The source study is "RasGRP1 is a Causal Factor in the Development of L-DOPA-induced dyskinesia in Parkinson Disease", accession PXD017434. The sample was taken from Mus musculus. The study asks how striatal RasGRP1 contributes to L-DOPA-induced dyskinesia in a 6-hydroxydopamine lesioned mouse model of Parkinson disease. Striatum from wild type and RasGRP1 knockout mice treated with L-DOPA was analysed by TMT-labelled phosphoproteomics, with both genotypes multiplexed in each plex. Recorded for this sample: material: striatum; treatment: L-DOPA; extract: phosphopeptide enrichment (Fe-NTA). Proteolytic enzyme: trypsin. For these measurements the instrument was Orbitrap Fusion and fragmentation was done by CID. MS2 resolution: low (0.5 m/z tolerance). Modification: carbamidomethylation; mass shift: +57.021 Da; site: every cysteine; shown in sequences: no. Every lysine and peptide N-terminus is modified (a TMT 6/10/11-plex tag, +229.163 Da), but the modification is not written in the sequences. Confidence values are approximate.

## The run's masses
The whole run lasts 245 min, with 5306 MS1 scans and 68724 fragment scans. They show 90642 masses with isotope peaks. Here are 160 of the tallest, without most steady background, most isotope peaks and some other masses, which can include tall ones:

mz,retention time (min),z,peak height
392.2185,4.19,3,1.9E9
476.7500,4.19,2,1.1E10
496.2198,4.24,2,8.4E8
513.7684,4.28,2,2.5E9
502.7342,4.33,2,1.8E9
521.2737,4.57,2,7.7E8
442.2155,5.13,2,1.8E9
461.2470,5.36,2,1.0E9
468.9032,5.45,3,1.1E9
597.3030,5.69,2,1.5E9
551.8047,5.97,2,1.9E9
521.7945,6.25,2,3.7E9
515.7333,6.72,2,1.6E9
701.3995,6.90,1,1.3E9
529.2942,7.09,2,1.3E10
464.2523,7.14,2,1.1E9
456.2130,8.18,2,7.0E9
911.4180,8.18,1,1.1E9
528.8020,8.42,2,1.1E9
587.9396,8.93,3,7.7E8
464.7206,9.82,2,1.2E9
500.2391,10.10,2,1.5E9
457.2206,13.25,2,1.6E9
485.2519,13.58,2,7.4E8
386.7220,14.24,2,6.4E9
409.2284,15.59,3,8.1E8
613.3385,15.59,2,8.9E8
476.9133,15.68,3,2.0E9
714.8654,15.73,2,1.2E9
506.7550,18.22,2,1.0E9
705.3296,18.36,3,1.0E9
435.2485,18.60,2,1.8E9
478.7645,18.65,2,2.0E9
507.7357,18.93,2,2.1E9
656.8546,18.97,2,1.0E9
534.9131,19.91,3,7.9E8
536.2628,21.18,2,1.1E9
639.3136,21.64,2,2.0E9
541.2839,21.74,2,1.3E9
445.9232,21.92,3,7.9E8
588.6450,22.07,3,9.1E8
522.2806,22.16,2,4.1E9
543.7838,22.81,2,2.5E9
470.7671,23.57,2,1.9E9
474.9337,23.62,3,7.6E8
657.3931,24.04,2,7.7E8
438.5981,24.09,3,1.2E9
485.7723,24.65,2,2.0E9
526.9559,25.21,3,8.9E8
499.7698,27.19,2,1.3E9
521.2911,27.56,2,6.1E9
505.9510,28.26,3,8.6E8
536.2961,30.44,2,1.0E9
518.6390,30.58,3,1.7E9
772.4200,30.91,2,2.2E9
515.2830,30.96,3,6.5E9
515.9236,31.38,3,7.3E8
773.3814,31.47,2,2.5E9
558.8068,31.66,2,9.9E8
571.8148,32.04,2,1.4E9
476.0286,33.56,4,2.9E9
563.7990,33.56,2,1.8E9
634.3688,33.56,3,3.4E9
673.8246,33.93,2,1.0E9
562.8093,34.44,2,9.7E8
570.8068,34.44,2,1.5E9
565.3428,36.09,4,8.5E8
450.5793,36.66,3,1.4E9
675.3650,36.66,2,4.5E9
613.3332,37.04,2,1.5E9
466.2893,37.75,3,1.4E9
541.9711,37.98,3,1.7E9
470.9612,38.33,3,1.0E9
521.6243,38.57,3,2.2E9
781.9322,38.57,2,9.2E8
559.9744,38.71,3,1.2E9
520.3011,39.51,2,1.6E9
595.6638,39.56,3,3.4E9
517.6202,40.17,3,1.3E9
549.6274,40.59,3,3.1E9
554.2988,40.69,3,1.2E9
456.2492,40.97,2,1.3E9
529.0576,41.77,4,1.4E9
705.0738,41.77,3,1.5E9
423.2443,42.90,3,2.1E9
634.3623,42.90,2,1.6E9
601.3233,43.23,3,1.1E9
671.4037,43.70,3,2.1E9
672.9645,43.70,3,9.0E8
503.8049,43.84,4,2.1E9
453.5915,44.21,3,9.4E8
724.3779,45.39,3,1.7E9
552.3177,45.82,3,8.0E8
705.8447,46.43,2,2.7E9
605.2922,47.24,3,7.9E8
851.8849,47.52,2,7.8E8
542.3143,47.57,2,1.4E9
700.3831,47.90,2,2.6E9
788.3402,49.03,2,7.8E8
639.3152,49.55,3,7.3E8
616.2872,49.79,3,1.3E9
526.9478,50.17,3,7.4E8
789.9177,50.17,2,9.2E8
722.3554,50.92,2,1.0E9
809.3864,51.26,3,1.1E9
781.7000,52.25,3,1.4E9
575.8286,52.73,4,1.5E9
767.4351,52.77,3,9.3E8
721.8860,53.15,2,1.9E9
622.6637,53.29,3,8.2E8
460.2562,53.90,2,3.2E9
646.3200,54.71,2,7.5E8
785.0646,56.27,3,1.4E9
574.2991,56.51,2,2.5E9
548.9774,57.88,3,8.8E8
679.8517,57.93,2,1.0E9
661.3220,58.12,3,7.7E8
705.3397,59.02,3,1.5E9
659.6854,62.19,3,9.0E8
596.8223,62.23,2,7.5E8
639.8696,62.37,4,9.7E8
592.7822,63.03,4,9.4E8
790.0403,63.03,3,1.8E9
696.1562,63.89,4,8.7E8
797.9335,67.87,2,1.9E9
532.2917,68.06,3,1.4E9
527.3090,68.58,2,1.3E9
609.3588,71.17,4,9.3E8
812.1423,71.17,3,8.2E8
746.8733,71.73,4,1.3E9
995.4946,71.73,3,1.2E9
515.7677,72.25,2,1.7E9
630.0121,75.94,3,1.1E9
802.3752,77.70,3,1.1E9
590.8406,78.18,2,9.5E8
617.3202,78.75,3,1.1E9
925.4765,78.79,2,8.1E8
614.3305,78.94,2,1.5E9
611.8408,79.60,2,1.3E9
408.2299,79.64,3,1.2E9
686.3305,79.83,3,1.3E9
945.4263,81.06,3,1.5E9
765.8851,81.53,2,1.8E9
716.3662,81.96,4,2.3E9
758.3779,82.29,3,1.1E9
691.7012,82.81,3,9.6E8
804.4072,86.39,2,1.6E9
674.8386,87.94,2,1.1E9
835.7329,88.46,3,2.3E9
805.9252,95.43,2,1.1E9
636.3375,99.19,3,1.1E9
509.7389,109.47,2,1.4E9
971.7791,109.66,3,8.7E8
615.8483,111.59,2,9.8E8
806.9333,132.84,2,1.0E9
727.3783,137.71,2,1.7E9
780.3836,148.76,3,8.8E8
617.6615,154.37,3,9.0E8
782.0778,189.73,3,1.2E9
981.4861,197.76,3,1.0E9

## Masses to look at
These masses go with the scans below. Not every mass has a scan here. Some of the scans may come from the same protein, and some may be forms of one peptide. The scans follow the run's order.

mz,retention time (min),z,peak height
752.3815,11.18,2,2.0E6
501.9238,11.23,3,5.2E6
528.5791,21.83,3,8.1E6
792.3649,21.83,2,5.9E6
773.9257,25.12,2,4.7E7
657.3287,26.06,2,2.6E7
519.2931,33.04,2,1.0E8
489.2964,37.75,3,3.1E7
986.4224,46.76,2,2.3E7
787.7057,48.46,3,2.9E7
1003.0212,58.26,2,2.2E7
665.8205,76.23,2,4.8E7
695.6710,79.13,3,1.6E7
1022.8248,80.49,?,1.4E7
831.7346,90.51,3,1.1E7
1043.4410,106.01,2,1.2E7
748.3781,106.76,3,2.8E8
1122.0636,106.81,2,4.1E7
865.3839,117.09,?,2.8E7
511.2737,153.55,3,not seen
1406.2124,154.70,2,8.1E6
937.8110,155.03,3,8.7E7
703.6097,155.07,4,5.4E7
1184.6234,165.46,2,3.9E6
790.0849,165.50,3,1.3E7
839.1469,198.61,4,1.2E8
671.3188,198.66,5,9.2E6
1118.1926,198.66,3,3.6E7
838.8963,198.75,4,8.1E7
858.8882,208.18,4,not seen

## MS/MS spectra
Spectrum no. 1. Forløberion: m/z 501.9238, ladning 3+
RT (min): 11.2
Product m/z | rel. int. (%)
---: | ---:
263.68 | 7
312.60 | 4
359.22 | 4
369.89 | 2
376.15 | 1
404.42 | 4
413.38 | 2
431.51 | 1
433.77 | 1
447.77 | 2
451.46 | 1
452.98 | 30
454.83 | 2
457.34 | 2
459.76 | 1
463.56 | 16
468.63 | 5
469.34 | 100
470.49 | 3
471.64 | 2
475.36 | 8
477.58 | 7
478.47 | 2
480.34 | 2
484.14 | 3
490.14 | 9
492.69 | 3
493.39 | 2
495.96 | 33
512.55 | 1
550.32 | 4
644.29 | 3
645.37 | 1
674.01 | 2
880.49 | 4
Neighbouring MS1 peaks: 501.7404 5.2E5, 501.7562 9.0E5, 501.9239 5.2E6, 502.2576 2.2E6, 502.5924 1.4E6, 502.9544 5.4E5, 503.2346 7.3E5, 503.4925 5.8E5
Explained peaks:
- 463.56: y2
- 550.32: y3
- 880.49: y7
- 312.60: b3^2
- 369.89: b5^2
- 359.22: y1-NH3
- 263.68: b3-H3PO4^2
- 469.34: prec-H3PO4^3
- 495.96: prec-H2O^3
Best match: RGT[+79.9663]GGSESSK
Certainty: fairly high, 95%
Source protein: SUN domain-containing protein 2 (Sun2, Q8BJS4)

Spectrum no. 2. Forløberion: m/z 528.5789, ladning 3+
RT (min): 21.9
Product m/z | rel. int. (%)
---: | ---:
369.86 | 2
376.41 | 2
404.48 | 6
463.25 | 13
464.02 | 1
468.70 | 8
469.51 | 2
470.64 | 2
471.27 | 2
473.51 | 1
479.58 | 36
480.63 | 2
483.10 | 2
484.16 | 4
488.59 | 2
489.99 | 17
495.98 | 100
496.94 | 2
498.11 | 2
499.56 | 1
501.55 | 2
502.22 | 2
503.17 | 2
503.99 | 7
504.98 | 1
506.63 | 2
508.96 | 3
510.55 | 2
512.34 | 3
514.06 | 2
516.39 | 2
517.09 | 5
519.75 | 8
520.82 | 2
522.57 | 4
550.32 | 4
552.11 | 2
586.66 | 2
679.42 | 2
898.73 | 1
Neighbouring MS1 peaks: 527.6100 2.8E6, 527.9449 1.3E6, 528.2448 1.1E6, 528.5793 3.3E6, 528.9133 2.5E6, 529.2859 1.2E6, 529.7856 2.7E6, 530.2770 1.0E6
Explained peaks:
- 376.41: y1
- 463.25: y2
- 550.32: y3
- 679.42: y4
- 404.48: b6-H3PO4^2
- 468.70: b7-H3PO4^2
- 512.34: b8-H3PO4^2
- 495.98: prec-H3PO4^3
Best match: RGT[+79.9663]GGS[+79.9663]ESSK
Certainty: high, 98%
Source protein: SUN domain-containing protein 2 (Sun2, Q8BJS4)

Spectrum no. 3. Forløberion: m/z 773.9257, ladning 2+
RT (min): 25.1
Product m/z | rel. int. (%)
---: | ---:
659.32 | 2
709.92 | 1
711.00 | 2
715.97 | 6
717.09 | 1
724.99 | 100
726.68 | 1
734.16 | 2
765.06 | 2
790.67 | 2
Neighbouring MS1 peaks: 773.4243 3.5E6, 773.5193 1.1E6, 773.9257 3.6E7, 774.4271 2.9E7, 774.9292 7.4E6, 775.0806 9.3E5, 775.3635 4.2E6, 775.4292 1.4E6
Explained peaks:
- 790.67: y3
- 659.32: b5-H3PO4
- 724.99: prec-H3PO4^2
Best match: SSEGS[+79.9663]GKK
Certainty: very low, 30%
Other contenders: SS[+79.9663]EGSGKK (very low, 30%); S[+79.9663]SEGSGKK (very low, 30%)
Localization is not certain.
Source protein: 1-phosphatidylinositol 4,5-bisphosphate phosphodiesterase beta-1 (Plcb1, Q9Z1B3)

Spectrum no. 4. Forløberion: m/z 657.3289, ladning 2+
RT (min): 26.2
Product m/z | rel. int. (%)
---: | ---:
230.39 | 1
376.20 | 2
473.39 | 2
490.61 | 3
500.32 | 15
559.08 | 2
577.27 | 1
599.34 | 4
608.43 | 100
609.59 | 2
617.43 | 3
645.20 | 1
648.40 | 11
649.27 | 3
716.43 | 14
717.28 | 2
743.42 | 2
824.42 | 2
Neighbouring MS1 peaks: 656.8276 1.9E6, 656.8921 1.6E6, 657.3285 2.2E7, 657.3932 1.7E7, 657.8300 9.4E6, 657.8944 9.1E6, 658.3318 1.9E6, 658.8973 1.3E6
Explained peaks:
- 716.43: y4
- 824.42: b5
- 473.39: y2-NH3
- 500.32: b3-H3PO4
- 608.43: prec-H3PO4^2
- 648.40: prec-H2O^2
- 717.28: y4 iso1
Best match: SNS[+79.9663]PENK
Certainty: medium, 80%
Other contenders: S[+79.9663]NSPENK (very low, 15%)
Localization is not certain.
Source protein: WW domain-containing adapter protein with coiled-coil (Wac, Q924H7)

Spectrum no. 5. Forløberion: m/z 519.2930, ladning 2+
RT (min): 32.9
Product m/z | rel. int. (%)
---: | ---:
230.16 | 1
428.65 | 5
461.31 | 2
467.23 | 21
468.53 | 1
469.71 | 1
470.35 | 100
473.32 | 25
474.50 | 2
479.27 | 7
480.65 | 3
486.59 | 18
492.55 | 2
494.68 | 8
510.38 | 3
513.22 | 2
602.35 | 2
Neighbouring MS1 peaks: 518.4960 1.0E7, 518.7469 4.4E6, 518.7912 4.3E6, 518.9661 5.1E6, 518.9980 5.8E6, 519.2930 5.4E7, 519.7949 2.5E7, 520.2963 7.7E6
Explained peaks:
- 473.32: b3
- 510.38: prec-H2O^2
- 474.50: b3 iso1
Best match: GEGHRPR
Certainty: very low, 25%
Source protein: Uncharacterized protein (G370120E05Rik, Q3UFP0), if the peptide is right

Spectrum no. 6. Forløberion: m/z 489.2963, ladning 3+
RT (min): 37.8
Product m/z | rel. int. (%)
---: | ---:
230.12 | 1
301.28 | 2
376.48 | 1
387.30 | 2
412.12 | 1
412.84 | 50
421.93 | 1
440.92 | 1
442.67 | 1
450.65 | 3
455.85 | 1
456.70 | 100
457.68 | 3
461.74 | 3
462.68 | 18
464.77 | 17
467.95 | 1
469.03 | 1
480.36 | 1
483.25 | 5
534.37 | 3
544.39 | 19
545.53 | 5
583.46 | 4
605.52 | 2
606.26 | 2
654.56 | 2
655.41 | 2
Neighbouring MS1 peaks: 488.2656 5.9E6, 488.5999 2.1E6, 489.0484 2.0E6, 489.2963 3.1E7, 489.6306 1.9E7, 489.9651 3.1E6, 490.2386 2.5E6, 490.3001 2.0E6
Explained peaks:
- 544.39: y3
- 583.46: y6^2
- 301.28: b1
- 534.37: y6-H3PO4^2
- 412.84: b4-H3PO4^2
- 456.70: prec-H3PO4^3
- 545.53: y3 iso1
Best match: APKS[+79.9663]PAK
Certainty: fairly high, 95%
Source protein: Histone H1.4 (H1-4, P43274)

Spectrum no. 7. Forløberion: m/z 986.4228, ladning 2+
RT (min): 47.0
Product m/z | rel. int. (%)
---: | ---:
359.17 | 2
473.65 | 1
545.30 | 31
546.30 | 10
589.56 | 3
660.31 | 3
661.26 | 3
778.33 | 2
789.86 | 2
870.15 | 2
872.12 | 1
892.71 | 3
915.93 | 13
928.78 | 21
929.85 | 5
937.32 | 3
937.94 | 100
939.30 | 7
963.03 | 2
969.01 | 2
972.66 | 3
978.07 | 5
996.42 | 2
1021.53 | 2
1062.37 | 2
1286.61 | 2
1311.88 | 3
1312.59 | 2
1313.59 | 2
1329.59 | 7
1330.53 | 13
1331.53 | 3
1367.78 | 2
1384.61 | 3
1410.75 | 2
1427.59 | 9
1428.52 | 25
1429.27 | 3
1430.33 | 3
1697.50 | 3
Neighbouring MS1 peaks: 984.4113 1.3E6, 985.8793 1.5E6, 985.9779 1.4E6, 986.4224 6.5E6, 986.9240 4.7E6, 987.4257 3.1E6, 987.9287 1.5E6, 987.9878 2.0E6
Explained peaks:
- 660.31: y6
- 1330.53: y12
- 1427.59: y13
- 359.17: b1
- 545.30: b3
- 939.30: y8-NH3
- 1329.59: y13-H3PO4
- 546.30: b3 iso1
- 1331.53: y12 iso1
Best match: EADPGETSS[+79.9663]EAPSETR
Certainty: low, 45%
Other contenders: EADPGETS[+79.9663]SEAPSETR (very low, 25%); EADPGET[+79.9663]SSEAPSETR (very low, 15%)
Localization is not certain.
Source protein: 1-phosphatidylinositol 4,5-bisphosphate phosphodiesterase beta-1 (Plcb1, Q9Z1B3)

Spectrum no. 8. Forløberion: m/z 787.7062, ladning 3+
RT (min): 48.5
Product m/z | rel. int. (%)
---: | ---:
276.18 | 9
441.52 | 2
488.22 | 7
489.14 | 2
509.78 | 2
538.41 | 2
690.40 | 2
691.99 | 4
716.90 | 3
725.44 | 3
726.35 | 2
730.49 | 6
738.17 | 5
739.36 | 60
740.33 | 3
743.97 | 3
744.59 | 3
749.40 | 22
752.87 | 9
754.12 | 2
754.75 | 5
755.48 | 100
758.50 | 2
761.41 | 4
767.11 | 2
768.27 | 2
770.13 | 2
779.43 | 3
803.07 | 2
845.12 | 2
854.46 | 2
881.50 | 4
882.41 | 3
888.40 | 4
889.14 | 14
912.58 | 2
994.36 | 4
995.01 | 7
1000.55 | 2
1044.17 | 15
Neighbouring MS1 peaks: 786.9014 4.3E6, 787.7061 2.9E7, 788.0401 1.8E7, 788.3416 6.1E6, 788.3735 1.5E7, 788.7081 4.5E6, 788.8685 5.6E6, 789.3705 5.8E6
Explained peaks:
- 276.18: y2
- 488.22: y4
- 881.50: b6
- 538.41: b8^2
- 725.44: b12^2
- 754.12: b13^2
- 691.99: y14-H3PO4^2
- 1000.55: b7-H2O
- 845.12: b15-H2O^2
- 888.40: b16-H3PO4^2
- 994.36: b18-H3PO4^2
- 755.48: prec-H3PO4^3
- 489.14: y4 iso1
- 882.41: b6 iso1
Best match: LSQSVHHGASSEGSLS[+79.9663]PDTR
Certainty: medium, 80%
Other contenders: LSQSVHHGASSEGS[+79.9663]LSPDTR (very low, 5%)
Localization is not certain.
Source protein: Actin-binding protein WASF3 (Wasf3, Q8VHI6)

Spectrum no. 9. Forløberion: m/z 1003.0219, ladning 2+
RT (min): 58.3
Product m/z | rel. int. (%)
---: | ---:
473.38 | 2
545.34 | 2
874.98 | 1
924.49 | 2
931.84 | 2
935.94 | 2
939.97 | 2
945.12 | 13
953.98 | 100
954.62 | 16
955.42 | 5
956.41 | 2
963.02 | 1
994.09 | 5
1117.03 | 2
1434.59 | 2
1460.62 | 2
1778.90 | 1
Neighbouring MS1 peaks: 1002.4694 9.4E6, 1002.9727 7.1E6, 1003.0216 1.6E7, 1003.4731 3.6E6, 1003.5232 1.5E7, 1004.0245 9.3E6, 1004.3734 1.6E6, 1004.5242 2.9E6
Explained peaks:
- 545.34: b3
- 953.98: prec-H3PO4^2
- 994.09: prec-H2O^2
Best match: TLTSGSRES[+79.9663]NISSK
Certainty: very low, 15%
Other contenders: TLTSGSRESNIS[+79.9663]SK (very low, 10%); TLTS[+79.9663]GSRESNISSK (very low, 10%); TLTSGSRESNISS[+79.9663]K (very low, 10%)
Localization is not certain.
Source protein: BTB/POZ domain-containing protein KCTD16 (Kctd16, Q5DTY9), if the peptide is right

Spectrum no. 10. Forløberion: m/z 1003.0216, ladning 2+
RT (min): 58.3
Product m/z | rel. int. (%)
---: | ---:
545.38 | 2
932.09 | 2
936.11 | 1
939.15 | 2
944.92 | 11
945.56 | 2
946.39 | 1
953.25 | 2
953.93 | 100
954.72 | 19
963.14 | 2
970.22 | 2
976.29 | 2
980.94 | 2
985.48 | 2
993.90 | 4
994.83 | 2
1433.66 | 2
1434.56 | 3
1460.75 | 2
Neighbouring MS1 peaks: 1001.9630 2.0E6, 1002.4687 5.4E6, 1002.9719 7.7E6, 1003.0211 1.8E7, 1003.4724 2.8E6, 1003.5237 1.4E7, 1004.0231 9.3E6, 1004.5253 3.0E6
Explained peaks:
- 545.38: b3
- 953.93: prec-H3PO4^2
Best match: TLTS[+79.9663]GSRESNISSK
Certainty: very low, 15%
Other contenders: TLTSGSRES[+79.9663]NISSK (very low, 15%); TLTSGS[+79.9663]RESNISSK (very low, 10%); TLTSGSRESNIS[+79.9663]SK (very low, 10%)
Localization is not certain.
Source protein: BTB/POZ domain-containing protein KCTD16 (Kctd16, Q5DTY9), if the peptide is right

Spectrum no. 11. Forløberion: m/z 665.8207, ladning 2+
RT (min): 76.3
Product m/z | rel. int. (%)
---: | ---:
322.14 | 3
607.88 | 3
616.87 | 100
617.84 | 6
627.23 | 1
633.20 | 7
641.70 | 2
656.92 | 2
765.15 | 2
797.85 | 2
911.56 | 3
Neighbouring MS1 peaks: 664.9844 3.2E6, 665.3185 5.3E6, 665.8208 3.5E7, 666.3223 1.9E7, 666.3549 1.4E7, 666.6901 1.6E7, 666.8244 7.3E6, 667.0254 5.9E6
Explained peaks:
- 322.14: y2
- 633.20: y5
- 911.56: b9-H3PO4
- 616.87: prec-H3PO4^2
- 656.92: prec-H2O^2
Best match: LSGPGGS[+79.9663]GSFR
Certainty: low, 45%
Other contenders: LSGPGGSGS[+79.9663]FR (low, 40%); LS[+79.9663]GPGGSGSFR (very low, 5%)
Localization is not certain.
Source protein: Alpha-internexin (Ina, P46660)

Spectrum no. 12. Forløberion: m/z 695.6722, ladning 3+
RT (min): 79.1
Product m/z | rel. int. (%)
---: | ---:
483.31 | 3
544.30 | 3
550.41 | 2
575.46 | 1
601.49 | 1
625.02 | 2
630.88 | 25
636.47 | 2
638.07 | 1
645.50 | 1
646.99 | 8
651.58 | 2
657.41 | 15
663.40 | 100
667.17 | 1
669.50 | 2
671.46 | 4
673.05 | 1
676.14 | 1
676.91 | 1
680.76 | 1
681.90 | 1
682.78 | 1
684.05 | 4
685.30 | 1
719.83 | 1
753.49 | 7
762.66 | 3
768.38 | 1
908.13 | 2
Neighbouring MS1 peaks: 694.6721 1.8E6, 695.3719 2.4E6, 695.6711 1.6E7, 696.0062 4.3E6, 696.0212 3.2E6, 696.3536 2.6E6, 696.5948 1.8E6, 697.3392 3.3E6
Explained peaks:
- 550.41: y3
- 671.46: b5-H3PO4
- 762.66: b12-H3PO4^2
Best match: T[+79.9663]LTSGS[+79.9663]RESNISSK
Certainty: very low, 20%
Other contenders: TLT[+79.9663]SGS[+79.9663]RESNISSK (very low, 15%); T[+79.9663]LTSGSRES[+79.9663]NISSK (very low, 15%); TLT[+79.9663]SGSRES[+79.9663]NISSK (very low, 10%)
Localization is not certain.
Source protein: BTB/POZ domain-containing protein KCTD16 (Kctd16, Q5DTY9), if the peptide is right

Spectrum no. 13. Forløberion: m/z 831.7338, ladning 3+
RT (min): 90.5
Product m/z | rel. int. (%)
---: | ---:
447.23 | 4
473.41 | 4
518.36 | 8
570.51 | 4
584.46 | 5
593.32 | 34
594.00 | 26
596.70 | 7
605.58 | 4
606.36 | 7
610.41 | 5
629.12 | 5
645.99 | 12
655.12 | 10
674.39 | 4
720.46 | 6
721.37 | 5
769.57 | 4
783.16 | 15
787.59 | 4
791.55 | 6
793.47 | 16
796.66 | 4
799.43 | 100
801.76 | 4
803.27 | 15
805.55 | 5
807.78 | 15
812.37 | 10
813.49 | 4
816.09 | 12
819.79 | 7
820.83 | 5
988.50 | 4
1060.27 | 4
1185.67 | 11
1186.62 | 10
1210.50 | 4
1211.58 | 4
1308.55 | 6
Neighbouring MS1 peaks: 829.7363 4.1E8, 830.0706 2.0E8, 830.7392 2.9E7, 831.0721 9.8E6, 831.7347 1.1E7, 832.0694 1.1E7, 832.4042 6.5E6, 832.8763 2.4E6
Explained peaks:
- 447.23: y2
- 518.36: y3
- 720.46: y5
- 791.55: y6
- 1185.67: y10
- 593.32: y10^2
- 629.12: y11^2
- 769.57: y14^2
- 674.39: b4
- 1308.55: b10
- 655.12: b10^2
- 988.50: b17^2
- 584.46: y10-H2O^2
- 570.51: b9-H3PO4^2
- 1210.50: b10-H3PO4
- 803.27: b14-H3PO4^2
- 645.99: b10-H2O^2 or y17^3
- 799.43: prec-H3PO4^3
- 1186.62: y10 iso1
- 1211.58: b10-H3PO4 iso1
Best match: ISEDS[+79.9663]N[+0.9840]HGSAPPSLASDAAK
Certainty: medium, 65%
Source protein: 1-phosphatidylinositol 4,5-bisphosphate phosphodiesterase beta-1 (Plcb1, Q9Z1B3), if the peptide is right

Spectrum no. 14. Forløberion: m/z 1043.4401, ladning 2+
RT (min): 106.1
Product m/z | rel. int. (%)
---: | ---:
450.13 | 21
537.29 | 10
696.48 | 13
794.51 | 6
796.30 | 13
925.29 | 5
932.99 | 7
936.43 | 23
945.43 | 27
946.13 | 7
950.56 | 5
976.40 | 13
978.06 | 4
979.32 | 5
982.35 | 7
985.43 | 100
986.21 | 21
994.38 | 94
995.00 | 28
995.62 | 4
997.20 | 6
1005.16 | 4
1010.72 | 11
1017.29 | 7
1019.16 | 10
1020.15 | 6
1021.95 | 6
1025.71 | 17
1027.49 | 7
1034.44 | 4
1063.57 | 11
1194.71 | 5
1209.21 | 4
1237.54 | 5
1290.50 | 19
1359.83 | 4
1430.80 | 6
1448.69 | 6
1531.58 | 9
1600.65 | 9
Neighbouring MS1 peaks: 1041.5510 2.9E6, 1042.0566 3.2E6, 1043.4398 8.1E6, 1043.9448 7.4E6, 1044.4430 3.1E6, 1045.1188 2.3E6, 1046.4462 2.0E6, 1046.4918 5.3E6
Explained peaks:
- 450.13: y4
- 537.29: y5
- 796.30: y8
- 925.29: y9
- 794.51: b4
- 1290.50: b8
- 1448.69: b10
- 1194.71: y12-H3PO4
- 696.48: b4-H3PO4
- 950.56: b6-H3PO4
- 1063.57: b7-H3PO4
- 1430.80: b10-H2O
- 1531.58: b11-H2O
- 994.38: prec-H3PO4^2
- 1034.44: prec-H2O^2
Best match: RLS[+79.9663]QSS[+79.9663]LESATSPSCS
Certainty: low, 50%
Other contenders: RLS[+79.9663]QS[+79.9663]SLESATSPSCS (very low, 30%); RLSQS[+79.9663]S[+79.9663]LESATSPSCS (very low, 5%)
Localization is not certain.
Source protein: Regulating synaptic membrane exocytosis protein 3 (Rims3, Q80U57)

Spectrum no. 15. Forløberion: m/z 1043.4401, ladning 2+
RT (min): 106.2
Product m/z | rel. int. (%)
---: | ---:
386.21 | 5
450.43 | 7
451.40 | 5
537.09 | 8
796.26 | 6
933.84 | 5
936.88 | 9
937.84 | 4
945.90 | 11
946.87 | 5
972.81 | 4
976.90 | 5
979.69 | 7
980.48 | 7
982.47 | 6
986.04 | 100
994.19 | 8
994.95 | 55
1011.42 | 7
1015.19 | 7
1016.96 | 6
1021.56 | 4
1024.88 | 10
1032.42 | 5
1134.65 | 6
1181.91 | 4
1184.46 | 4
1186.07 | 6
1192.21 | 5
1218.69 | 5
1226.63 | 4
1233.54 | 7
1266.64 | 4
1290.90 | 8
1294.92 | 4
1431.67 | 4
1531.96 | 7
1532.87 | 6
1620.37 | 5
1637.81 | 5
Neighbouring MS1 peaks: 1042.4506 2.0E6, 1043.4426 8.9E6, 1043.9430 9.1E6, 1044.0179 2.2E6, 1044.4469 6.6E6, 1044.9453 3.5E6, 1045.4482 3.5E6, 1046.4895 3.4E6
Explained peaks: nothing assigned
Best match: none found

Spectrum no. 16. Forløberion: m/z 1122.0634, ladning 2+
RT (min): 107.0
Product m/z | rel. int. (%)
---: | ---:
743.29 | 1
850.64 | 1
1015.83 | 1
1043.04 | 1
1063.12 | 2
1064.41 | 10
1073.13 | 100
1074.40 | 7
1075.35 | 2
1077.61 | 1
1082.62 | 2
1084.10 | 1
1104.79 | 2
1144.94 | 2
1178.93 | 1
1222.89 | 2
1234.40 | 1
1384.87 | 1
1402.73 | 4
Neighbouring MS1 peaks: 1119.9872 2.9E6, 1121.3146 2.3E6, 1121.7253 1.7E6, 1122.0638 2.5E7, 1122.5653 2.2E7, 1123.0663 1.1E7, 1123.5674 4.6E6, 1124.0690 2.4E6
Explained peaks:
- 1015.83: y6
- 1402.73: y9
- 1073.13: prec-H3PO4^2
Best match: SES[+79.9663]LDEEEKLELQR
Certainty: low, 60%
Other contenders: S[+79.9663]ESLDEEEKLELQR (very low, 30%)
Localization is not certain.
Source protein: cAMP-regulated phosphoprotein 21 (Arpp21, Q9DCB4)

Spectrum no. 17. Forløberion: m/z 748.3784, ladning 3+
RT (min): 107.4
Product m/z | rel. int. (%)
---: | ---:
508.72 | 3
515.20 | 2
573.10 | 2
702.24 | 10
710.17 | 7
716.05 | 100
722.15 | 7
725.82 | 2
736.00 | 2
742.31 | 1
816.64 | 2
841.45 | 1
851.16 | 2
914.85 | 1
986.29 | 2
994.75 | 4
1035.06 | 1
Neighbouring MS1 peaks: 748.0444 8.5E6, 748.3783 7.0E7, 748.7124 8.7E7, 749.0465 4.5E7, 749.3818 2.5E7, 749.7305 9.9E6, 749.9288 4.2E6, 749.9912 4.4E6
Explained peaks:
- 508.72: y6^2
- 702.24: y9^2
- 716.05: prec-H3PO4^3
Best match: SES[+79.9663]LDEEEKLELQR
Certainty: low, 55%
Other contenders: S[+79.9663]ESLDEEEKLELQR (very low, 35%)
Localization is not certain.
Source protein: cAMP-regulated phosphoprotein 21 (Arpp21, Q9DCB4)

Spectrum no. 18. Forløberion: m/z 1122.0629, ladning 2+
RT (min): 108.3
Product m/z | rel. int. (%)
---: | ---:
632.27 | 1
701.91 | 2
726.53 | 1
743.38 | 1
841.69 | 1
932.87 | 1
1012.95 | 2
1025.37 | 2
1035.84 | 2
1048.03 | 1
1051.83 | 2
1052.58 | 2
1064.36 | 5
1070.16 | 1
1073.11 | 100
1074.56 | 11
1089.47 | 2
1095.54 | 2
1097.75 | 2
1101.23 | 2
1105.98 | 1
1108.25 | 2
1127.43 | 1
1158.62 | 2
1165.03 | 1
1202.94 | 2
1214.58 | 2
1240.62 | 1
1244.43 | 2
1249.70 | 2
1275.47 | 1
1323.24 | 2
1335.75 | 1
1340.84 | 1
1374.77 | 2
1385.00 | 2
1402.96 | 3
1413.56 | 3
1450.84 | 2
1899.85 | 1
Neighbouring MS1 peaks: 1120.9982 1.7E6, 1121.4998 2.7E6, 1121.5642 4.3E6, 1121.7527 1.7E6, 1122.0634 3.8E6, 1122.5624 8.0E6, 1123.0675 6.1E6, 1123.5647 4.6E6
Explained peaks:
- 1402.96: y9
- 701.91: y9^2
- 743.38: b5-H3PO4
- 1073.11: prec-H3PO4^2
Best match: SES[+79.9663]LDEEEKLELQR
Certainty: very low, 30%
Other contenders: S[+79.9663]ESLDEEEKLELQR (very low, 30%)
Localization is not certain.
Source protein: cAMP-regulated phosphoprotein 21 (Arpp21, Q9DCB4), if the peptide is right

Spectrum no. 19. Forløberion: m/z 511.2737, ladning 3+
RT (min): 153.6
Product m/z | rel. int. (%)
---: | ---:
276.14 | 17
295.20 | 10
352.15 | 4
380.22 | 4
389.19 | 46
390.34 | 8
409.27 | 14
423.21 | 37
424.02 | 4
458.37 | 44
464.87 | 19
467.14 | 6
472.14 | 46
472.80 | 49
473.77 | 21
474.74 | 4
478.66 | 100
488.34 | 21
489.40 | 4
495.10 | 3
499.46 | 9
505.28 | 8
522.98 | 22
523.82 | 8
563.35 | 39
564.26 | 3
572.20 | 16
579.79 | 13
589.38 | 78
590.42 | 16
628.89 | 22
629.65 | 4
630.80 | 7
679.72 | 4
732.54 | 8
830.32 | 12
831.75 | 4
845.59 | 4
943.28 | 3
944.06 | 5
Explained peaks:
- 276.14: y2
- 389.19: y3
- 488.34: y4
- 589.38: y5
- 295.20: y5^2
- 380.22: y7^2
- 830.32: b6
- 943.28: b7
- 472.14: b7^2
- 522.98: b8^2
- 572.20: b9^2
- 628.89: b10^2
- 845.59: b7-H3PO4
- 423.21: b7-H3PO4^2
- 563.35: b9-H2O^2
- 579.79: b10-H3PO4^2
- 630.80: b11-H3PO4^2
- 478.66: prec-H3PO4^3
- 505.28: prec-H2O^3
- 390.34: y3 iso1
- 489.40: y4 iso1
- 590.42: y5 iso1
Best match: TAS[+79.9663]FGGITVLTR
Certainty: medium, 80%
Other contenders: T[+79.9663]ASFGGITVLTR (very low, 20%)
Localization is not certain.
Source protein: cAMP-regulated phosphoprotein 21 (Arpp21, Q9DCB4)

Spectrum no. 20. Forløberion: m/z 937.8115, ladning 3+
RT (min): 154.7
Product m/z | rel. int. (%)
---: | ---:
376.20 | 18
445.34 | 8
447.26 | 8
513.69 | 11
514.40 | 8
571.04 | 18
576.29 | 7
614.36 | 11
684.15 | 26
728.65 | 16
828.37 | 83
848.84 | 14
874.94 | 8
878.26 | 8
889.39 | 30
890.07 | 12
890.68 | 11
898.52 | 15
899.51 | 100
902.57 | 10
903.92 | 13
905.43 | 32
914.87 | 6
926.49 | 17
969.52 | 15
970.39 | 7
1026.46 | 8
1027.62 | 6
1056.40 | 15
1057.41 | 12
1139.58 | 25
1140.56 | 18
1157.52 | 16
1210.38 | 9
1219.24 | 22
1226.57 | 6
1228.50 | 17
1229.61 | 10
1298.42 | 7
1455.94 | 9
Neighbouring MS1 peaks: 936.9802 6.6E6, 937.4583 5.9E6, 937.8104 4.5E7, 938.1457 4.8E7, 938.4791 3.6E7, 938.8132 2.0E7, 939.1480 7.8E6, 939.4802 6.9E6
Explained peaks:
- 376.20: y1
- 447.26: y2
- 576.29: y3
- 889.39: y6
- 445.34: y6^2
- 1056.40: y7
- 1157.52: y8
- 1228.50: y9
- 898.52: b6
- 969.52: b7
- 1026.46: b8
- 513.69: b8^2
- 1139.58: b9
- 1226.57: b10
- 728.65: b13^2
- 828.37: b15^2
- 878.26: b16^2
- 905.43: prec-H3PO4^3
- 970.39: b7 iso1
- 1027.62: b8 iso1
- 1057.41: y7 iso1
- 1140.56: b9 iso1
- 1229.61: y9 iso1
Best match: QVQEAIAGISSAAQATS[+79.9663]PTDEAK
Certainty: fairly high, 95%
Source protein: Catenin alpha-2 (Ctnna2, Q61301)

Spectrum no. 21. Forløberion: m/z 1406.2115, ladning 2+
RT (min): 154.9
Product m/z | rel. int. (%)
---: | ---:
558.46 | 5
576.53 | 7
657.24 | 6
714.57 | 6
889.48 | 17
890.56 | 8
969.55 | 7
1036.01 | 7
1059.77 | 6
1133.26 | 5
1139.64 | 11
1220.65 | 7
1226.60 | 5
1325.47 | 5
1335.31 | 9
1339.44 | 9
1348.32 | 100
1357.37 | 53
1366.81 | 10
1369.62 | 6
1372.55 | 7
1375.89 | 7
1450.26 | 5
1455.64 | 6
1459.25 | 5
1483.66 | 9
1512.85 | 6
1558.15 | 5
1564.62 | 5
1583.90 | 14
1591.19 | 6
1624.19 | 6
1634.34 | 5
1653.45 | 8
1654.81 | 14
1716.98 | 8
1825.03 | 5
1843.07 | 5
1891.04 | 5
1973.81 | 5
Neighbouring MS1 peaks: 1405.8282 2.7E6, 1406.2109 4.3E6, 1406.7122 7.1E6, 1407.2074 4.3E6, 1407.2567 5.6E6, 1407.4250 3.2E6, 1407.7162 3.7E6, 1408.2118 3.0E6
Same neutral mass as scan 20, at another charge and at about the same time. The peaks in common include that scan's b7, b9, b10, y3 and y6.
Explained peaks:
- 576.53: y3
- 889.48: y6
- 969.55: b7
- 1139.64: b9
- 1226.60: b10
- 1583.90: b14
- 1654.81: b15
- 558.46: y3-H2O
- 1366.81: b12-H2O
- 1825.03: b17-H3PO4
- 1357.37: prec-H3PO4^2
- 890.56: y6 iso1
Best match: QVQEAIAGISSAAQATS[+79.9663]PTDEAK
Certainty: fairly high, 85%
Other contenders: QVQEAIAGISSAAQAT[+79.9663]SPTDEAK (very low, 5%)
Localization is not certain.
Source protein: Catenin alpha-2 (Ctnna2, Q61301)

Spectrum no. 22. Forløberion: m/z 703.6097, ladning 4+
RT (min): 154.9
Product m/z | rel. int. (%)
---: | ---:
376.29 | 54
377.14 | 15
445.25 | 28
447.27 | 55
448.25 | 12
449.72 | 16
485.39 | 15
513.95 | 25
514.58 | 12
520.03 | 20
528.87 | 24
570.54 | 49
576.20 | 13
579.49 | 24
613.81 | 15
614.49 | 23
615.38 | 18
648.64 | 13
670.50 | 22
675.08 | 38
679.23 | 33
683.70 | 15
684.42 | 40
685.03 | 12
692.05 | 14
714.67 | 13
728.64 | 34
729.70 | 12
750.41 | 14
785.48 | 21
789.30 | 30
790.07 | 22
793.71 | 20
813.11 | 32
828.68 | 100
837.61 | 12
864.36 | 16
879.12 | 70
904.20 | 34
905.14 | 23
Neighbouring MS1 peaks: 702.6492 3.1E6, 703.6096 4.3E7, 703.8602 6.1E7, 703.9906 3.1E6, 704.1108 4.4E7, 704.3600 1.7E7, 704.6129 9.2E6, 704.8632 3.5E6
Same neutral mass as scan 20, in a different charge state and at about the same time. Recurring here: scan 20's b13^2, y1, y2, y3 and y6^2.
Explained peaks:
- 376.29: y1
- 447.27: y2
- 576.20: y3
- 445.25: y6^2
- 528.87: y7^2
- 579.49: y8^2
- 793.71: y13^2
- 785.48: b5
- 728.64: b13^2
- 679.23: prec-H3PO4^4
- 377.14: y1 iso1
- 448.25: y2 iso1
Best match: QVQEAIAGISSAAQATS[+79.9663]PTDEAK
Certainty: medium, 70%
Other contenders: QVQEAIAGISSAAQAT[+79.9663]SPTDEAK (very low, 10%); QVQEAIAGISS[+79.9663]AAQATSPTDEAK (very low, 10%)
Localization is not certain.
Source protein: Catenin alpha-2 (Ctnna2, Q61301)

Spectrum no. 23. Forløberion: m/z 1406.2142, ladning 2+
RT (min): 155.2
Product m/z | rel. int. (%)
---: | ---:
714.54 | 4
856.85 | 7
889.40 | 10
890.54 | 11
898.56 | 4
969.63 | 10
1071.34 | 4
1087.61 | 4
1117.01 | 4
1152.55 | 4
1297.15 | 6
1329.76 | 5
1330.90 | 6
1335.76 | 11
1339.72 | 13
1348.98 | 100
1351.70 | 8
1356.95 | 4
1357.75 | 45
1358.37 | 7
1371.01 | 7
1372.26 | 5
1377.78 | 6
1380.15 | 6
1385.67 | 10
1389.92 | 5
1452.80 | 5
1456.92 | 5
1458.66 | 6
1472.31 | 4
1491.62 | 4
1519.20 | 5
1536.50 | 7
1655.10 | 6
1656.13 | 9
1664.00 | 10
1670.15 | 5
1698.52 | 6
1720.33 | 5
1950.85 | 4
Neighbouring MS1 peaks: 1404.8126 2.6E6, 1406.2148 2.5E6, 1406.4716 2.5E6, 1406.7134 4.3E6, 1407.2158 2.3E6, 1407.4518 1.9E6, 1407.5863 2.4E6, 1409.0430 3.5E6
Same neutral mass as scan 20, in a different charge state and at about the same time. The peaks in common include scan 20's b6, b7 and y6.
Explained peaks:
- 889.40: y6
- 898.56: b6
- 969.63: b7
- 1655.10: b15
- 1339.72: y10-NH3
- 1329.76: y11-H3PO4
Best match: QVQEAIAGISSAAQATS[+79.9663]PTDEAK
Certainty: medium, 80%
Other contenders: QVQEAIAGISSAAQAT[+79.9663]SPTDEAK (very low, 10%)
Localization is not certain.
Source protein: Catenin alpha-2 (Ctnna2, Q61301)

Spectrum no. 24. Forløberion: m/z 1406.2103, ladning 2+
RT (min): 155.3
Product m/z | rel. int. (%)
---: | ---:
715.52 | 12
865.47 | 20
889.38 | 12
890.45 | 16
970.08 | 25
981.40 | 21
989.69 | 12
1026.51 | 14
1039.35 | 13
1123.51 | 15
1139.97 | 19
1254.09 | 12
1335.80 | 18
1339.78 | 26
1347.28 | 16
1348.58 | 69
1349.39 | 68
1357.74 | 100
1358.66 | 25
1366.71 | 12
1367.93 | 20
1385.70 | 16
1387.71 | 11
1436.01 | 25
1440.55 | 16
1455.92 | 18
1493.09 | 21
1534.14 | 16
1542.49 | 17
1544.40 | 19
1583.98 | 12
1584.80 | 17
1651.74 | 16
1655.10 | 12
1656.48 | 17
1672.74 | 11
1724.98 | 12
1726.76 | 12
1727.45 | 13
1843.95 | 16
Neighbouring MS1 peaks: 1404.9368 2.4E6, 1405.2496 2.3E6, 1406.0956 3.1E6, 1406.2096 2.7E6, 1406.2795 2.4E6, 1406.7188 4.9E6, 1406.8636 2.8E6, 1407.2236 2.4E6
Same precursor as scan 21 and at about the same time. The peaks in common include that scan's b14, b15 and y6.
Explained peaks:
- 889.38: y6
- 1672.74: y14
- 1026.51: b8
- 1455.92: b13
- 1583.98: b14
- 1655.10: b15
- 1366.71: b12-H2O
Best match: QVQEAIAGISSAAQATS[+79.9663]PTDEAK
Certainty: medium, 80%
Other contenders: QVQEAIAGISSAAQAT[+79.9663]SPTDEAK (very low, 10%)
Localization is not certain.
Source protein: Catenin alpha-2 (Ctnna2, Q61301)

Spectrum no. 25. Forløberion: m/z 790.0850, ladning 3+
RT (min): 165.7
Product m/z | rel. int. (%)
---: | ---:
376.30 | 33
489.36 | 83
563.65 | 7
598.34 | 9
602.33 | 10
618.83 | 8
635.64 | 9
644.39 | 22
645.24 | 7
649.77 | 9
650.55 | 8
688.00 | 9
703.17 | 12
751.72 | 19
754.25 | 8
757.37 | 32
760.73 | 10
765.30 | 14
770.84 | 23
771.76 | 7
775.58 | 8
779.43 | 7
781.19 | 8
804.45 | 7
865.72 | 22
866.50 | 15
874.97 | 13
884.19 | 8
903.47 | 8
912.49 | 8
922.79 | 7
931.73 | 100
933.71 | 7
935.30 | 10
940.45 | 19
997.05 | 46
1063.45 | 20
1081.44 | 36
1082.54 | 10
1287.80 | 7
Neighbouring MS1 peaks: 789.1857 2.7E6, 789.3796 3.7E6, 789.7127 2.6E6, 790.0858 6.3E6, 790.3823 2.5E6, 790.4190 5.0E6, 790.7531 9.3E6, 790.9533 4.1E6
Explained peaks:
- 376.30: y1
- 489.36: y2
- 602.33: y3
- 804.45: y5
- 933.71: y6
- 1287.80: y10
- 644.39: y10^2
- 751.72: y12^2
- 865.72: y14^2
- 1081.44: b7
- 884.19: b14^2
- 940.45: b15^2
- 997.05: b16^2
- 935.30: b6-H2O
- 1063.45: b7-H2O
- 874.97: b14-H2O^2
- 931.73: b15-H2O^2
- 757.37: prec-H3PO4^3
- 1082.54: b7 iso1
Best match: S[+79.9663]LQDLSQPGAEETTLLK
Certainty: fairly high, 90%
Other contenders: SLQDLS[+79.9663]QPGAEETTLLK (very low, 5%)
Localization is not certain.
Source protein: MKIAA0297 protein (Tecpr2, Q6ZQE1)

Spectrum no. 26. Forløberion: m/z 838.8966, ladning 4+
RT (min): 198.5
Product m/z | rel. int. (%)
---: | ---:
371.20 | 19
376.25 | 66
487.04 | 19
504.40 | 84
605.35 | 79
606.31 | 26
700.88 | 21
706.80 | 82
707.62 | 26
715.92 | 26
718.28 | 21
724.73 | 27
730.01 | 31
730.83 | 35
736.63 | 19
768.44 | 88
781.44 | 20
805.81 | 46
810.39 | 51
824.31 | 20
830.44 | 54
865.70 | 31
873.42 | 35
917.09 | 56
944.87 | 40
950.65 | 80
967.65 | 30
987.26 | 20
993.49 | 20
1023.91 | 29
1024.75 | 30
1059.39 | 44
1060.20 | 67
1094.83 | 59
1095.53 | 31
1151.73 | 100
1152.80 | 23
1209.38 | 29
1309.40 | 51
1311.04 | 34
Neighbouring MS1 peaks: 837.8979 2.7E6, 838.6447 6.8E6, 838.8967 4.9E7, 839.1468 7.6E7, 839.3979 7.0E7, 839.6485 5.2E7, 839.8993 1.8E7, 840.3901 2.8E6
Explained peaks:
- 376.25: y1
- 504.40: y2
- 605.35: y3
- 736.63: y4
- 865.70: y5
- 724.73: b12^2
- 781.44: b13^2
- 967.65: b16^2
- 1023.91: b17^2
- 1059.39: b18^2
- 1094.83: b19^2
- 1151.73: b20^2
- 1209.38: b21^2
- 1309.40: b23^2
- 718.28: y4-H2O
- 715.92: b12-H2O^2
- 606.31: y3 iso1
Best match: SEPSS[+79.9663]PDHGSSAIEQDLAALDAEMTQK
Certainty: low, 60%
Other contenders: SEPS[+79.9663]SPDHGSSAIEQDLAALDAEMTQK (very low, 15%); SEPSSPDHGS[+79.9663]SAIEQDLAALDAEMTQK (very low, 10%); SEPSSPDHGSS[+79.9663]AIEQDLAALDAEMTQK (very low, 10%)
Localization is not certain.
Source protein: 1-phosphatidylinositol 4,5-bisphosphate phosphodiesterase beta-1 (Plcb1, Q9Z1B3)

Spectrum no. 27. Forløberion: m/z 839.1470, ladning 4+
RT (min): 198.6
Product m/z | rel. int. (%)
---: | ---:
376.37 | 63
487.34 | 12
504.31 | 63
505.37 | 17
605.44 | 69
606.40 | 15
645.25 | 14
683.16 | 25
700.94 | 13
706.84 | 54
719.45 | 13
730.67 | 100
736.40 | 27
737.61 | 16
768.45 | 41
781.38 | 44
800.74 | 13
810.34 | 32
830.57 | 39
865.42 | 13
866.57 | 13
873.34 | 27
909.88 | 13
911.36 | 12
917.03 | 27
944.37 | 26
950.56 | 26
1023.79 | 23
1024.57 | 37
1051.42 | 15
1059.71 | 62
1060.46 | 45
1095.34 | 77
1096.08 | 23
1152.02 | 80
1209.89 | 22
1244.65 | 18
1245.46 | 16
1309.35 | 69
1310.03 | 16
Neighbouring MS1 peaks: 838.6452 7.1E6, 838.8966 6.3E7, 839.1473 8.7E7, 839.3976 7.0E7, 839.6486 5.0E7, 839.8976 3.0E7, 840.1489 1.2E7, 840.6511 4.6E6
Explained peaks:
- 376.37: y1
- 504.31: y2
- 605.44: y3
- 736.40: y4
- 865.42: y5
- 1051.42: y7
- 781.38: b13^2
- 909.88: b15^2
- 1059.71: b18^2
- 1095.34: b19^2
- 1152.02: b20^2
- 1244.65: b22^2
- 1309.35: b23^2
- 487.34: y2-NH3
- 719.45: y4-NH3
- 911.36: b7-H3PO4
- 1023.79: b17^2 or y17-NH3^2
- 505.37: y2 iso1
- 606.40: y3 iso1
Best match: SEPSS[+79.9663]PDHGSSAIEQDLAALDAEMTQK picked at isotope +1
Certainty: low, 60%
Other contenders: SEPS[+79.9663]SPDHGSSAIEQDLAALDAEMTQK picked at isotope +1 (very low, 15%); S[+79.9663]EPSSPDHGSSAIEQDLAALDAEMTQK picked at isotope +1 (very low, 5%)
Localization is not certain.
Source protein: 1-phosphatidylinositol 4,5-bisphosphate phosphodiesterase beta-1 (Plcb1, Q9Z1B3), if the peptide is right

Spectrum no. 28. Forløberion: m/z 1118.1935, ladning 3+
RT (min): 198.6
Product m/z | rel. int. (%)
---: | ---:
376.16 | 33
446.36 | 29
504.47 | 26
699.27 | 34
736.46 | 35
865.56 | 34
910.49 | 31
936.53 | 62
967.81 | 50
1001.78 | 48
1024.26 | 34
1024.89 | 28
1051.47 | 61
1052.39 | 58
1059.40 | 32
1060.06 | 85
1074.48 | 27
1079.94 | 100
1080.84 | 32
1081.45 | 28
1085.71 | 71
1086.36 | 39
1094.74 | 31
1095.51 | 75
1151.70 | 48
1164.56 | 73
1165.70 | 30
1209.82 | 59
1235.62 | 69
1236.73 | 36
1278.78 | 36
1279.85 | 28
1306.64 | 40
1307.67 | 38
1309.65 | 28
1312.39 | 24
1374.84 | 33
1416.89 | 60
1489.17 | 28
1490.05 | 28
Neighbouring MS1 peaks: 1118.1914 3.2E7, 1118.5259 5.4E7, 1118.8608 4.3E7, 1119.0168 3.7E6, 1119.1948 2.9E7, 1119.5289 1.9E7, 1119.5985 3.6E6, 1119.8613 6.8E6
Explained peaks:
- 376.16: y1
- 504.47: y2
- 736.46: y4
- 865.56: y5
- 936.53: y6
- 1051.47: y7
- 1164.56: y8
- 1235.62: y9
- 1306.64: y10
- 1278.78: y22^2
- 446.36: b2
- 967.81: b16^2
- 1024.26: b17^2
- 1059.40: b18^2
- 1151.70: b20^2
- 1374.84: b24^2
- 1489.17: b26^2
- 699.27: b5-H3PO4
- 1085.71: prec-H3PO4^3
- 1165.70: y8 iso1
- 1236.73: y9 iso1
- 1307.67: y10 iso1
Best match: SEPSS[+79.9663]PDHGSSAIEQDLAALDAEMTQK
Certainty: medium, 70%
Other contenders: SEPS[+79.9663]SPDHGSSAIEQDLAALDAEMTQK (very low, 15%)
Localization is not certain.
Source protein: 1-phosphatidylinositol 4,5-bisphosphate phosphodiesterase beta-1 (Plcb1, Q9Z1B3)

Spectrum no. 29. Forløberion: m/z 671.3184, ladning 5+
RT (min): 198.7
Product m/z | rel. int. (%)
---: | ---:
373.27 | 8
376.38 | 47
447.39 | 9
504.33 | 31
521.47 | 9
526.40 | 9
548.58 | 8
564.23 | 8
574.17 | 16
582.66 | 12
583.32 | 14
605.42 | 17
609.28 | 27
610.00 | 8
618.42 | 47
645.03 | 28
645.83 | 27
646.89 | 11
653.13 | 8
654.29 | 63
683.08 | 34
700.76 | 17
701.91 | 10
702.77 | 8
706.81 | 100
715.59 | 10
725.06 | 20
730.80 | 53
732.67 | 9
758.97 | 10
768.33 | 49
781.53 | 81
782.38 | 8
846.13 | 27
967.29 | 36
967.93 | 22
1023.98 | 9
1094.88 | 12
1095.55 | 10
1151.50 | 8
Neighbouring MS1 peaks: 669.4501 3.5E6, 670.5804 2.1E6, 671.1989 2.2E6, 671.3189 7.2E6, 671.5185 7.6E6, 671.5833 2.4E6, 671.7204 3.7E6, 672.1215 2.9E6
Explained peaks:
- 376.38: y1
- 504.33: y2
- 605.42: y3
- 526.40: y7^2
- 618.42: y9^2
- 725.06: b12^2
- 781.53: b13^2
- 846.13: b14^2
- 967.29: b16^2
- 1023.98: b17^2
- 1151.50: b20^2
- 732.67: b13-H3PO4^2
Best match: SEPSS[+79.9663]PDHGSSAIEQDLAALDAEMTQK
Certainty: medium, 70%
Other contenders: SEPS[+79.9663]SPDHGSSAIEQDLAALDAEMTQK (very low, 15%); SEPSSPDHGS[+79.9663]SAIEQDLAALDAEMTQK (very low, 5%)
Localization is not certain.
Source protein: 1-phosphatidylinositol 4,5-bisphosphate phosphodiesterase beta-1 (Plcb1, Q9Z1B3)

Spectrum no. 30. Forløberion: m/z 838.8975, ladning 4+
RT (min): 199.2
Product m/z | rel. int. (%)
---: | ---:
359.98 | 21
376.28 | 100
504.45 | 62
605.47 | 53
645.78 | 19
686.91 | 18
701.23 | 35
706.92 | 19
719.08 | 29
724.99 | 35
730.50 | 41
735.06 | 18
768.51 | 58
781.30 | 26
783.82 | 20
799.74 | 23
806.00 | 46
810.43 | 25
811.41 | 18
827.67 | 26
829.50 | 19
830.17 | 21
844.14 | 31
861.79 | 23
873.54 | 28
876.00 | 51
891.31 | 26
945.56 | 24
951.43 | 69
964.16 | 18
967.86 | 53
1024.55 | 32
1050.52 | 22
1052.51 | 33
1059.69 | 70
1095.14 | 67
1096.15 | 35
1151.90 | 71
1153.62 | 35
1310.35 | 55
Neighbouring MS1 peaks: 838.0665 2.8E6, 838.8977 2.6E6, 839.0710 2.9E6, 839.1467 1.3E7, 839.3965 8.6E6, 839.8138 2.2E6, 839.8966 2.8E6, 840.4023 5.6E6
Explained peaks:
- 376.28: y1
- 504.45: y2
- 605.47: y3
- 645.78: b10^2
- 724.99: b12^2
- 781.30: b13^2
- 967.86: b16^2
- 1059.69: b18^2
- 1095.14: b19^2
- 1151.90: b20^2
- 1050.52: b18-H2O^2
Best match: SEPSS[+79.9663]PDHGSSAIEQDLAALDAEMTQK
Certainty: low, 60%
Other contenders: SEPS[+79.9663]SPDHGSSAIEQDLAALDAEMTQK (very low, 15%); SEPSSPDHGS[+79.9663]SAIEQDLAALDAEMTQK (very low, 5%)
Localization is not certain.
Source protein: 1-phosphatidylinositol 4,5-bisphosphate phosphodiesterase beta-1 (Plcb1, Q9Z1B3)

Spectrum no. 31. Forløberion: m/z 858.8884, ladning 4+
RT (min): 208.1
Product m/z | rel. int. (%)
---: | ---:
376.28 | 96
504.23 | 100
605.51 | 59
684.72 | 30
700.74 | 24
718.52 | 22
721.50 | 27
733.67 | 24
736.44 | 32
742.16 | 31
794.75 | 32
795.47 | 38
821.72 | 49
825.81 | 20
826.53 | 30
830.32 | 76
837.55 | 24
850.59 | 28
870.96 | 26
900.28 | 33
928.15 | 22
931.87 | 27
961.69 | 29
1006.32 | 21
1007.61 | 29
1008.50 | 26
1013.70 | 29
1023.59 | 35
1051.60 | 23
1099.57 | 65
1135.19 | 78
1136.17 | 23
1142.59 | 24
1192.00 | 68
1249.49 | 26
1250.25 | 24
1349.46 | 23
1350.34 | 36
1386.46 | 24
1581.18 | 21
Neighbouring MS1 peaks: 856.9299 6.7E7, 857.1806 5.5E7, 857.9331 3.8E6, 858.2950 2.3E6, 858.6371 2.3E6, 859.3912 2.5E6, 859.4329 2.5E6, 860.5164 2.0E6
Explained peaks:
- 376.28: y1
- 504.23: y2
- 605.51: y3
- 736.44: y4
- 1051.60: y7
- 821.72: b13^2
- 1007.61: b16^2
- 1099.57: b18^2
- 1135.19: b19^2
- 1192.00: b20^2
- 1249.49: b21^2
- 1349.46: b23^2
- 718.52: y4-H2O
- 1142.59: b20-H3PO4^2
Best match: SEPSS[+79.9663]PDHGSS[+79.9663]AIEQDLAALDAEMTQK
Certainty: very low, 20%
Other contenders: SEPS[+79.9663]S[+79.9663]PDHGSSAIEQDLAALDAEMTQK (very low, 20%); SEPSS[+79.9663]PDHGS[+79.9663]SAIEQDLAALDAEMTQK (very low, 20%); S[+79.9663]EPSS[+79.9663]PDHGSSAIEQDLAALDAEMTQK (very low, 10%)
Localization is not certain.
Source protein: 1-phosphatidylinositol 4,5-bisphosphate phosphodiesterase beta-1 (Plcb1, Q9Z1B3), if the peptide is right

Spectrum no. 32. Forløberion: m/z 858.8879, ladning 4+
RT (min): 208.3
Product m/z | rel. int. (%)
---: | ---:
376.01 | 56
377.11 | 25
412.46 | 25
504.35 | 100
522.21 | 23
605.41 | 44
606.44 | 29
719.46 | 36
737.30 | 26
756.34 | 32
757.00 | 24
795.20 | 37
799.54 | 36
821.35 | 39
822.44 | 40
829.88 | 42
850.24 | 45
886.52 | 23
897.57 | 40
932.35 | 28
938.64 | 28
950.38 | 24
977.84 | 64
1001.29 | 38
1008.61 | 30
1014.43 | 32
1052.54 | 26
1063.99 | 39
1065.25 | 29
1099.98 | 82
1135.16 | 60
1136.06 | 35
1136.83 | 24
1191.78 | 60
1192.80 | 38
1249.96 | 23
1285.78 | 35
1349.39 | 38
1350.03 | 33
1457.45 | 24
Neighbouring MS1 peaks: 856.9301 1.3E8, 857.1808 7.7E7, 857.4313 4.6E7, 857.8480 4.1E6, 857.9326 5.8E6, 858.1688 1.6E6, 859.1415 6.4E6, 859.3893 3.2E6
Explained peaks:
- 376.01: y1
- 504.35: y2
- 605.41: y3
- 1457.45: b11
- 821.35: b13^2
- 1063.99: b17^2
- 1135.16: b19^2
- 1191.78: b20^2
- 1349.39: b23^2
Best match: SEPSS[+79.9663]PDHGSS[+79.9663]AIEQDLAALDAEMTQK
Certainty: very low, 25%
Other contenders: SEPS[+79.9663]S[+79.9663]PDHGSSAIEQDLAALDAEMTQK (very low, 20%); SEPSS[+79.9663]PDHGS[+79.9663]SAIEQDLAALDAEMTQK (very low, 20%); S[+79.9663]EPSS[+79.9663]PDHGSSAIEQDLAALDAEMTQK (very low, 5%)
Localization is not certain.
Source protein: 1-phosphatidylinositol 4,5-bisphosphate phosphodiesterase beta-1 (Plcb1, Q9Z1B3), if the peptide is right

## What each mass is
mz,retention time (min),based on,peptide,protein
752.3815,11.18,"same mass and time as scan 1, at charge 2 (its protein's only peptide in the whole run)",RGT[+79.9663]GGSESSK,Sun2 (rests on one peptide)
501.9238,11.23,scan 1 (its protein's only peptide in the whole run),RGT[+79.9663]GGSESSK,Sun2 (rests on one peptide)
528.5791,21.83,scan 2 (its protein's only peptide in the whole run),RGT[+79.9663]GGS[+79.9663]ESSK,Sun2 (rests on one peptide)
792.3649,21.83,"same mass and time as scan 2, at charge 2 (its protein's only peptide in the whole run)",RGT[+79.9663]GGS[+79.9663]ESSK,Sun2 (rests on one peptide)
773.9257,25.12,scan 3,SSEGS[+79.9663]GKK (site uncertain),Plcb1
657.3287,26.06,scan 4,SNS[+79.9663]PENK (site uncertain),Wac
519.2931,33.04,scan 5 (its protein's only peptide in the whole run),GEGHRPR (only a guess),"Uncharacterized protein (Q3UFP0), if the peptide is right (rests on one peptide)"
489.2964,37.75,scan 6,APKS[+79.9663]PAK,H1-4
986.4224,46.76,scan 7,EADPGETSS[+79.9663]EAPSETR (site uncertain),Plcb1
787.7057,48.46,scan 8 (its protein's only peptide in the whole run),LSQSVHHGASSEGSLS[+79.9663]PDTR (site uncertain),Wasf3 (rests on one peptide)
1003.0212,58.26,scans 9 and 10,TLTS[+79.9663]GSRESNISSK (only a guess),"Kctd16, if the peptide is right"
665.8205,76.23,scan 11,LSGPGGS[+79.9663]GSFR (site uncertain),Ina
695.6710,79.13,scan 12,T[+79.9663]LTSGS[+79.9663]RESNISSK (only a guess),"Kctd16, if the peptide is right"
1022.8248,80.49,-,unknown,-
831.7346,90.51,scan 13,ISEDS[+79.9663]N[+0.9840]HGSAPPSLASDAAK (uncertain),"Plcb1, if the peptide is right"
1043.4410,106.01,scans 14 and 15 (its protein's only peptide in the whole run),RLS[+79.9663]QSS[+79.9663]LESATSPSCS (site uncertain),Rims3 (rests on one peptide)
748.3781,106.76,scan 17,SES[+79.9663]LDEEEKLELQR (site uncertain),Arpp21
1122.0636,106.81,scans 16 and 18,SES[+79.9663]LDEEEKLELQR (site uncertain),Arpp21
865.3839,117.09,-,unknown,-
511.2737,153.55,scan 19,TAS[+79.9663]FGGITVLTR (site uncertain),Arpp21
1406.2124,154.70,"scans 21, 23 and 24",QVQEAIAGISSAAQATS[+79.9663]PTDEAK (site uncertain),Ctnna2
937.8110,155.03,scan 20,QVQEAIAGISSAAQATS[+79.9663]PTDEAK,Ctnna2
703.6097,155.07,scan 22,QVQEAIAGISSAAQATS[+79.9663]PTDEAK (site uncertain),Ctnna2
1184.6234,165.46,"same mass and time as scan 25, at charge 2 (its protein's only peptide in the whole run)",S[+79.9663]LQDLSQPGAEETTLLK (site uncertain),Tecpr2 (rests on one peptide)
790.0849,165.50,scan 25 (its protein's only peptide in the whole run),S[+79.9663]LQDLSQPGAEETTLLK (site uncertain),Tecpr2 (rests on one peptide)
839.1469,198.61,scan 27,SEPSS[+79.9663]PDHGSSAIEQDLAALDAEMTQK picked at isotope +1 (uncertain),"Plcb1, if the peptide is right"
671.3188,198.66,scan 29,SEPSS[+79.9663]PDHGSSAIEQDLAALDAEMTQK (site uncertain),Plcb1
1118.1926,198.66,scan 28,SEPSS[+79.9663]PDHGSSAIEQDLAALDAEMTQK (site uncertain),Plcb1
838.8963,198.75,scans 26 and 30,SEPSS[+79.9663]PDHGSSAIEQDLAALDAEMTQK (site uncertain),Plcb1
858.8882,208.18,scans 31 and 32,SEPSS[+79.9663]PDHGSS[+79.9663]AIEQDLAALDAEMTQK (only a guess),"Plcb1, if the peptide is right"

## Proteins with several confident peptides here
- Scans 3, 7, 26, 28, 29 and 30: 3 peptides of 1-phosphatidylinositol 4,5-bisphosphate phosphodiesterase beta-1 (Plcb1, Q9Z1B3). These scans cover residues 473-480, 841-856 and 978-1004 of its 1216 residues. Scans 13, 27, 31 and 32 may belong here too.
- Scans 16, 17 and 19: 2 peptides of cAMP-regulated phosphoprotein 21 (Arpp21, Q9DCB4). These scans cover residues 30-43 and 379-390 of its 807 residues. Scan 18 may belong here too.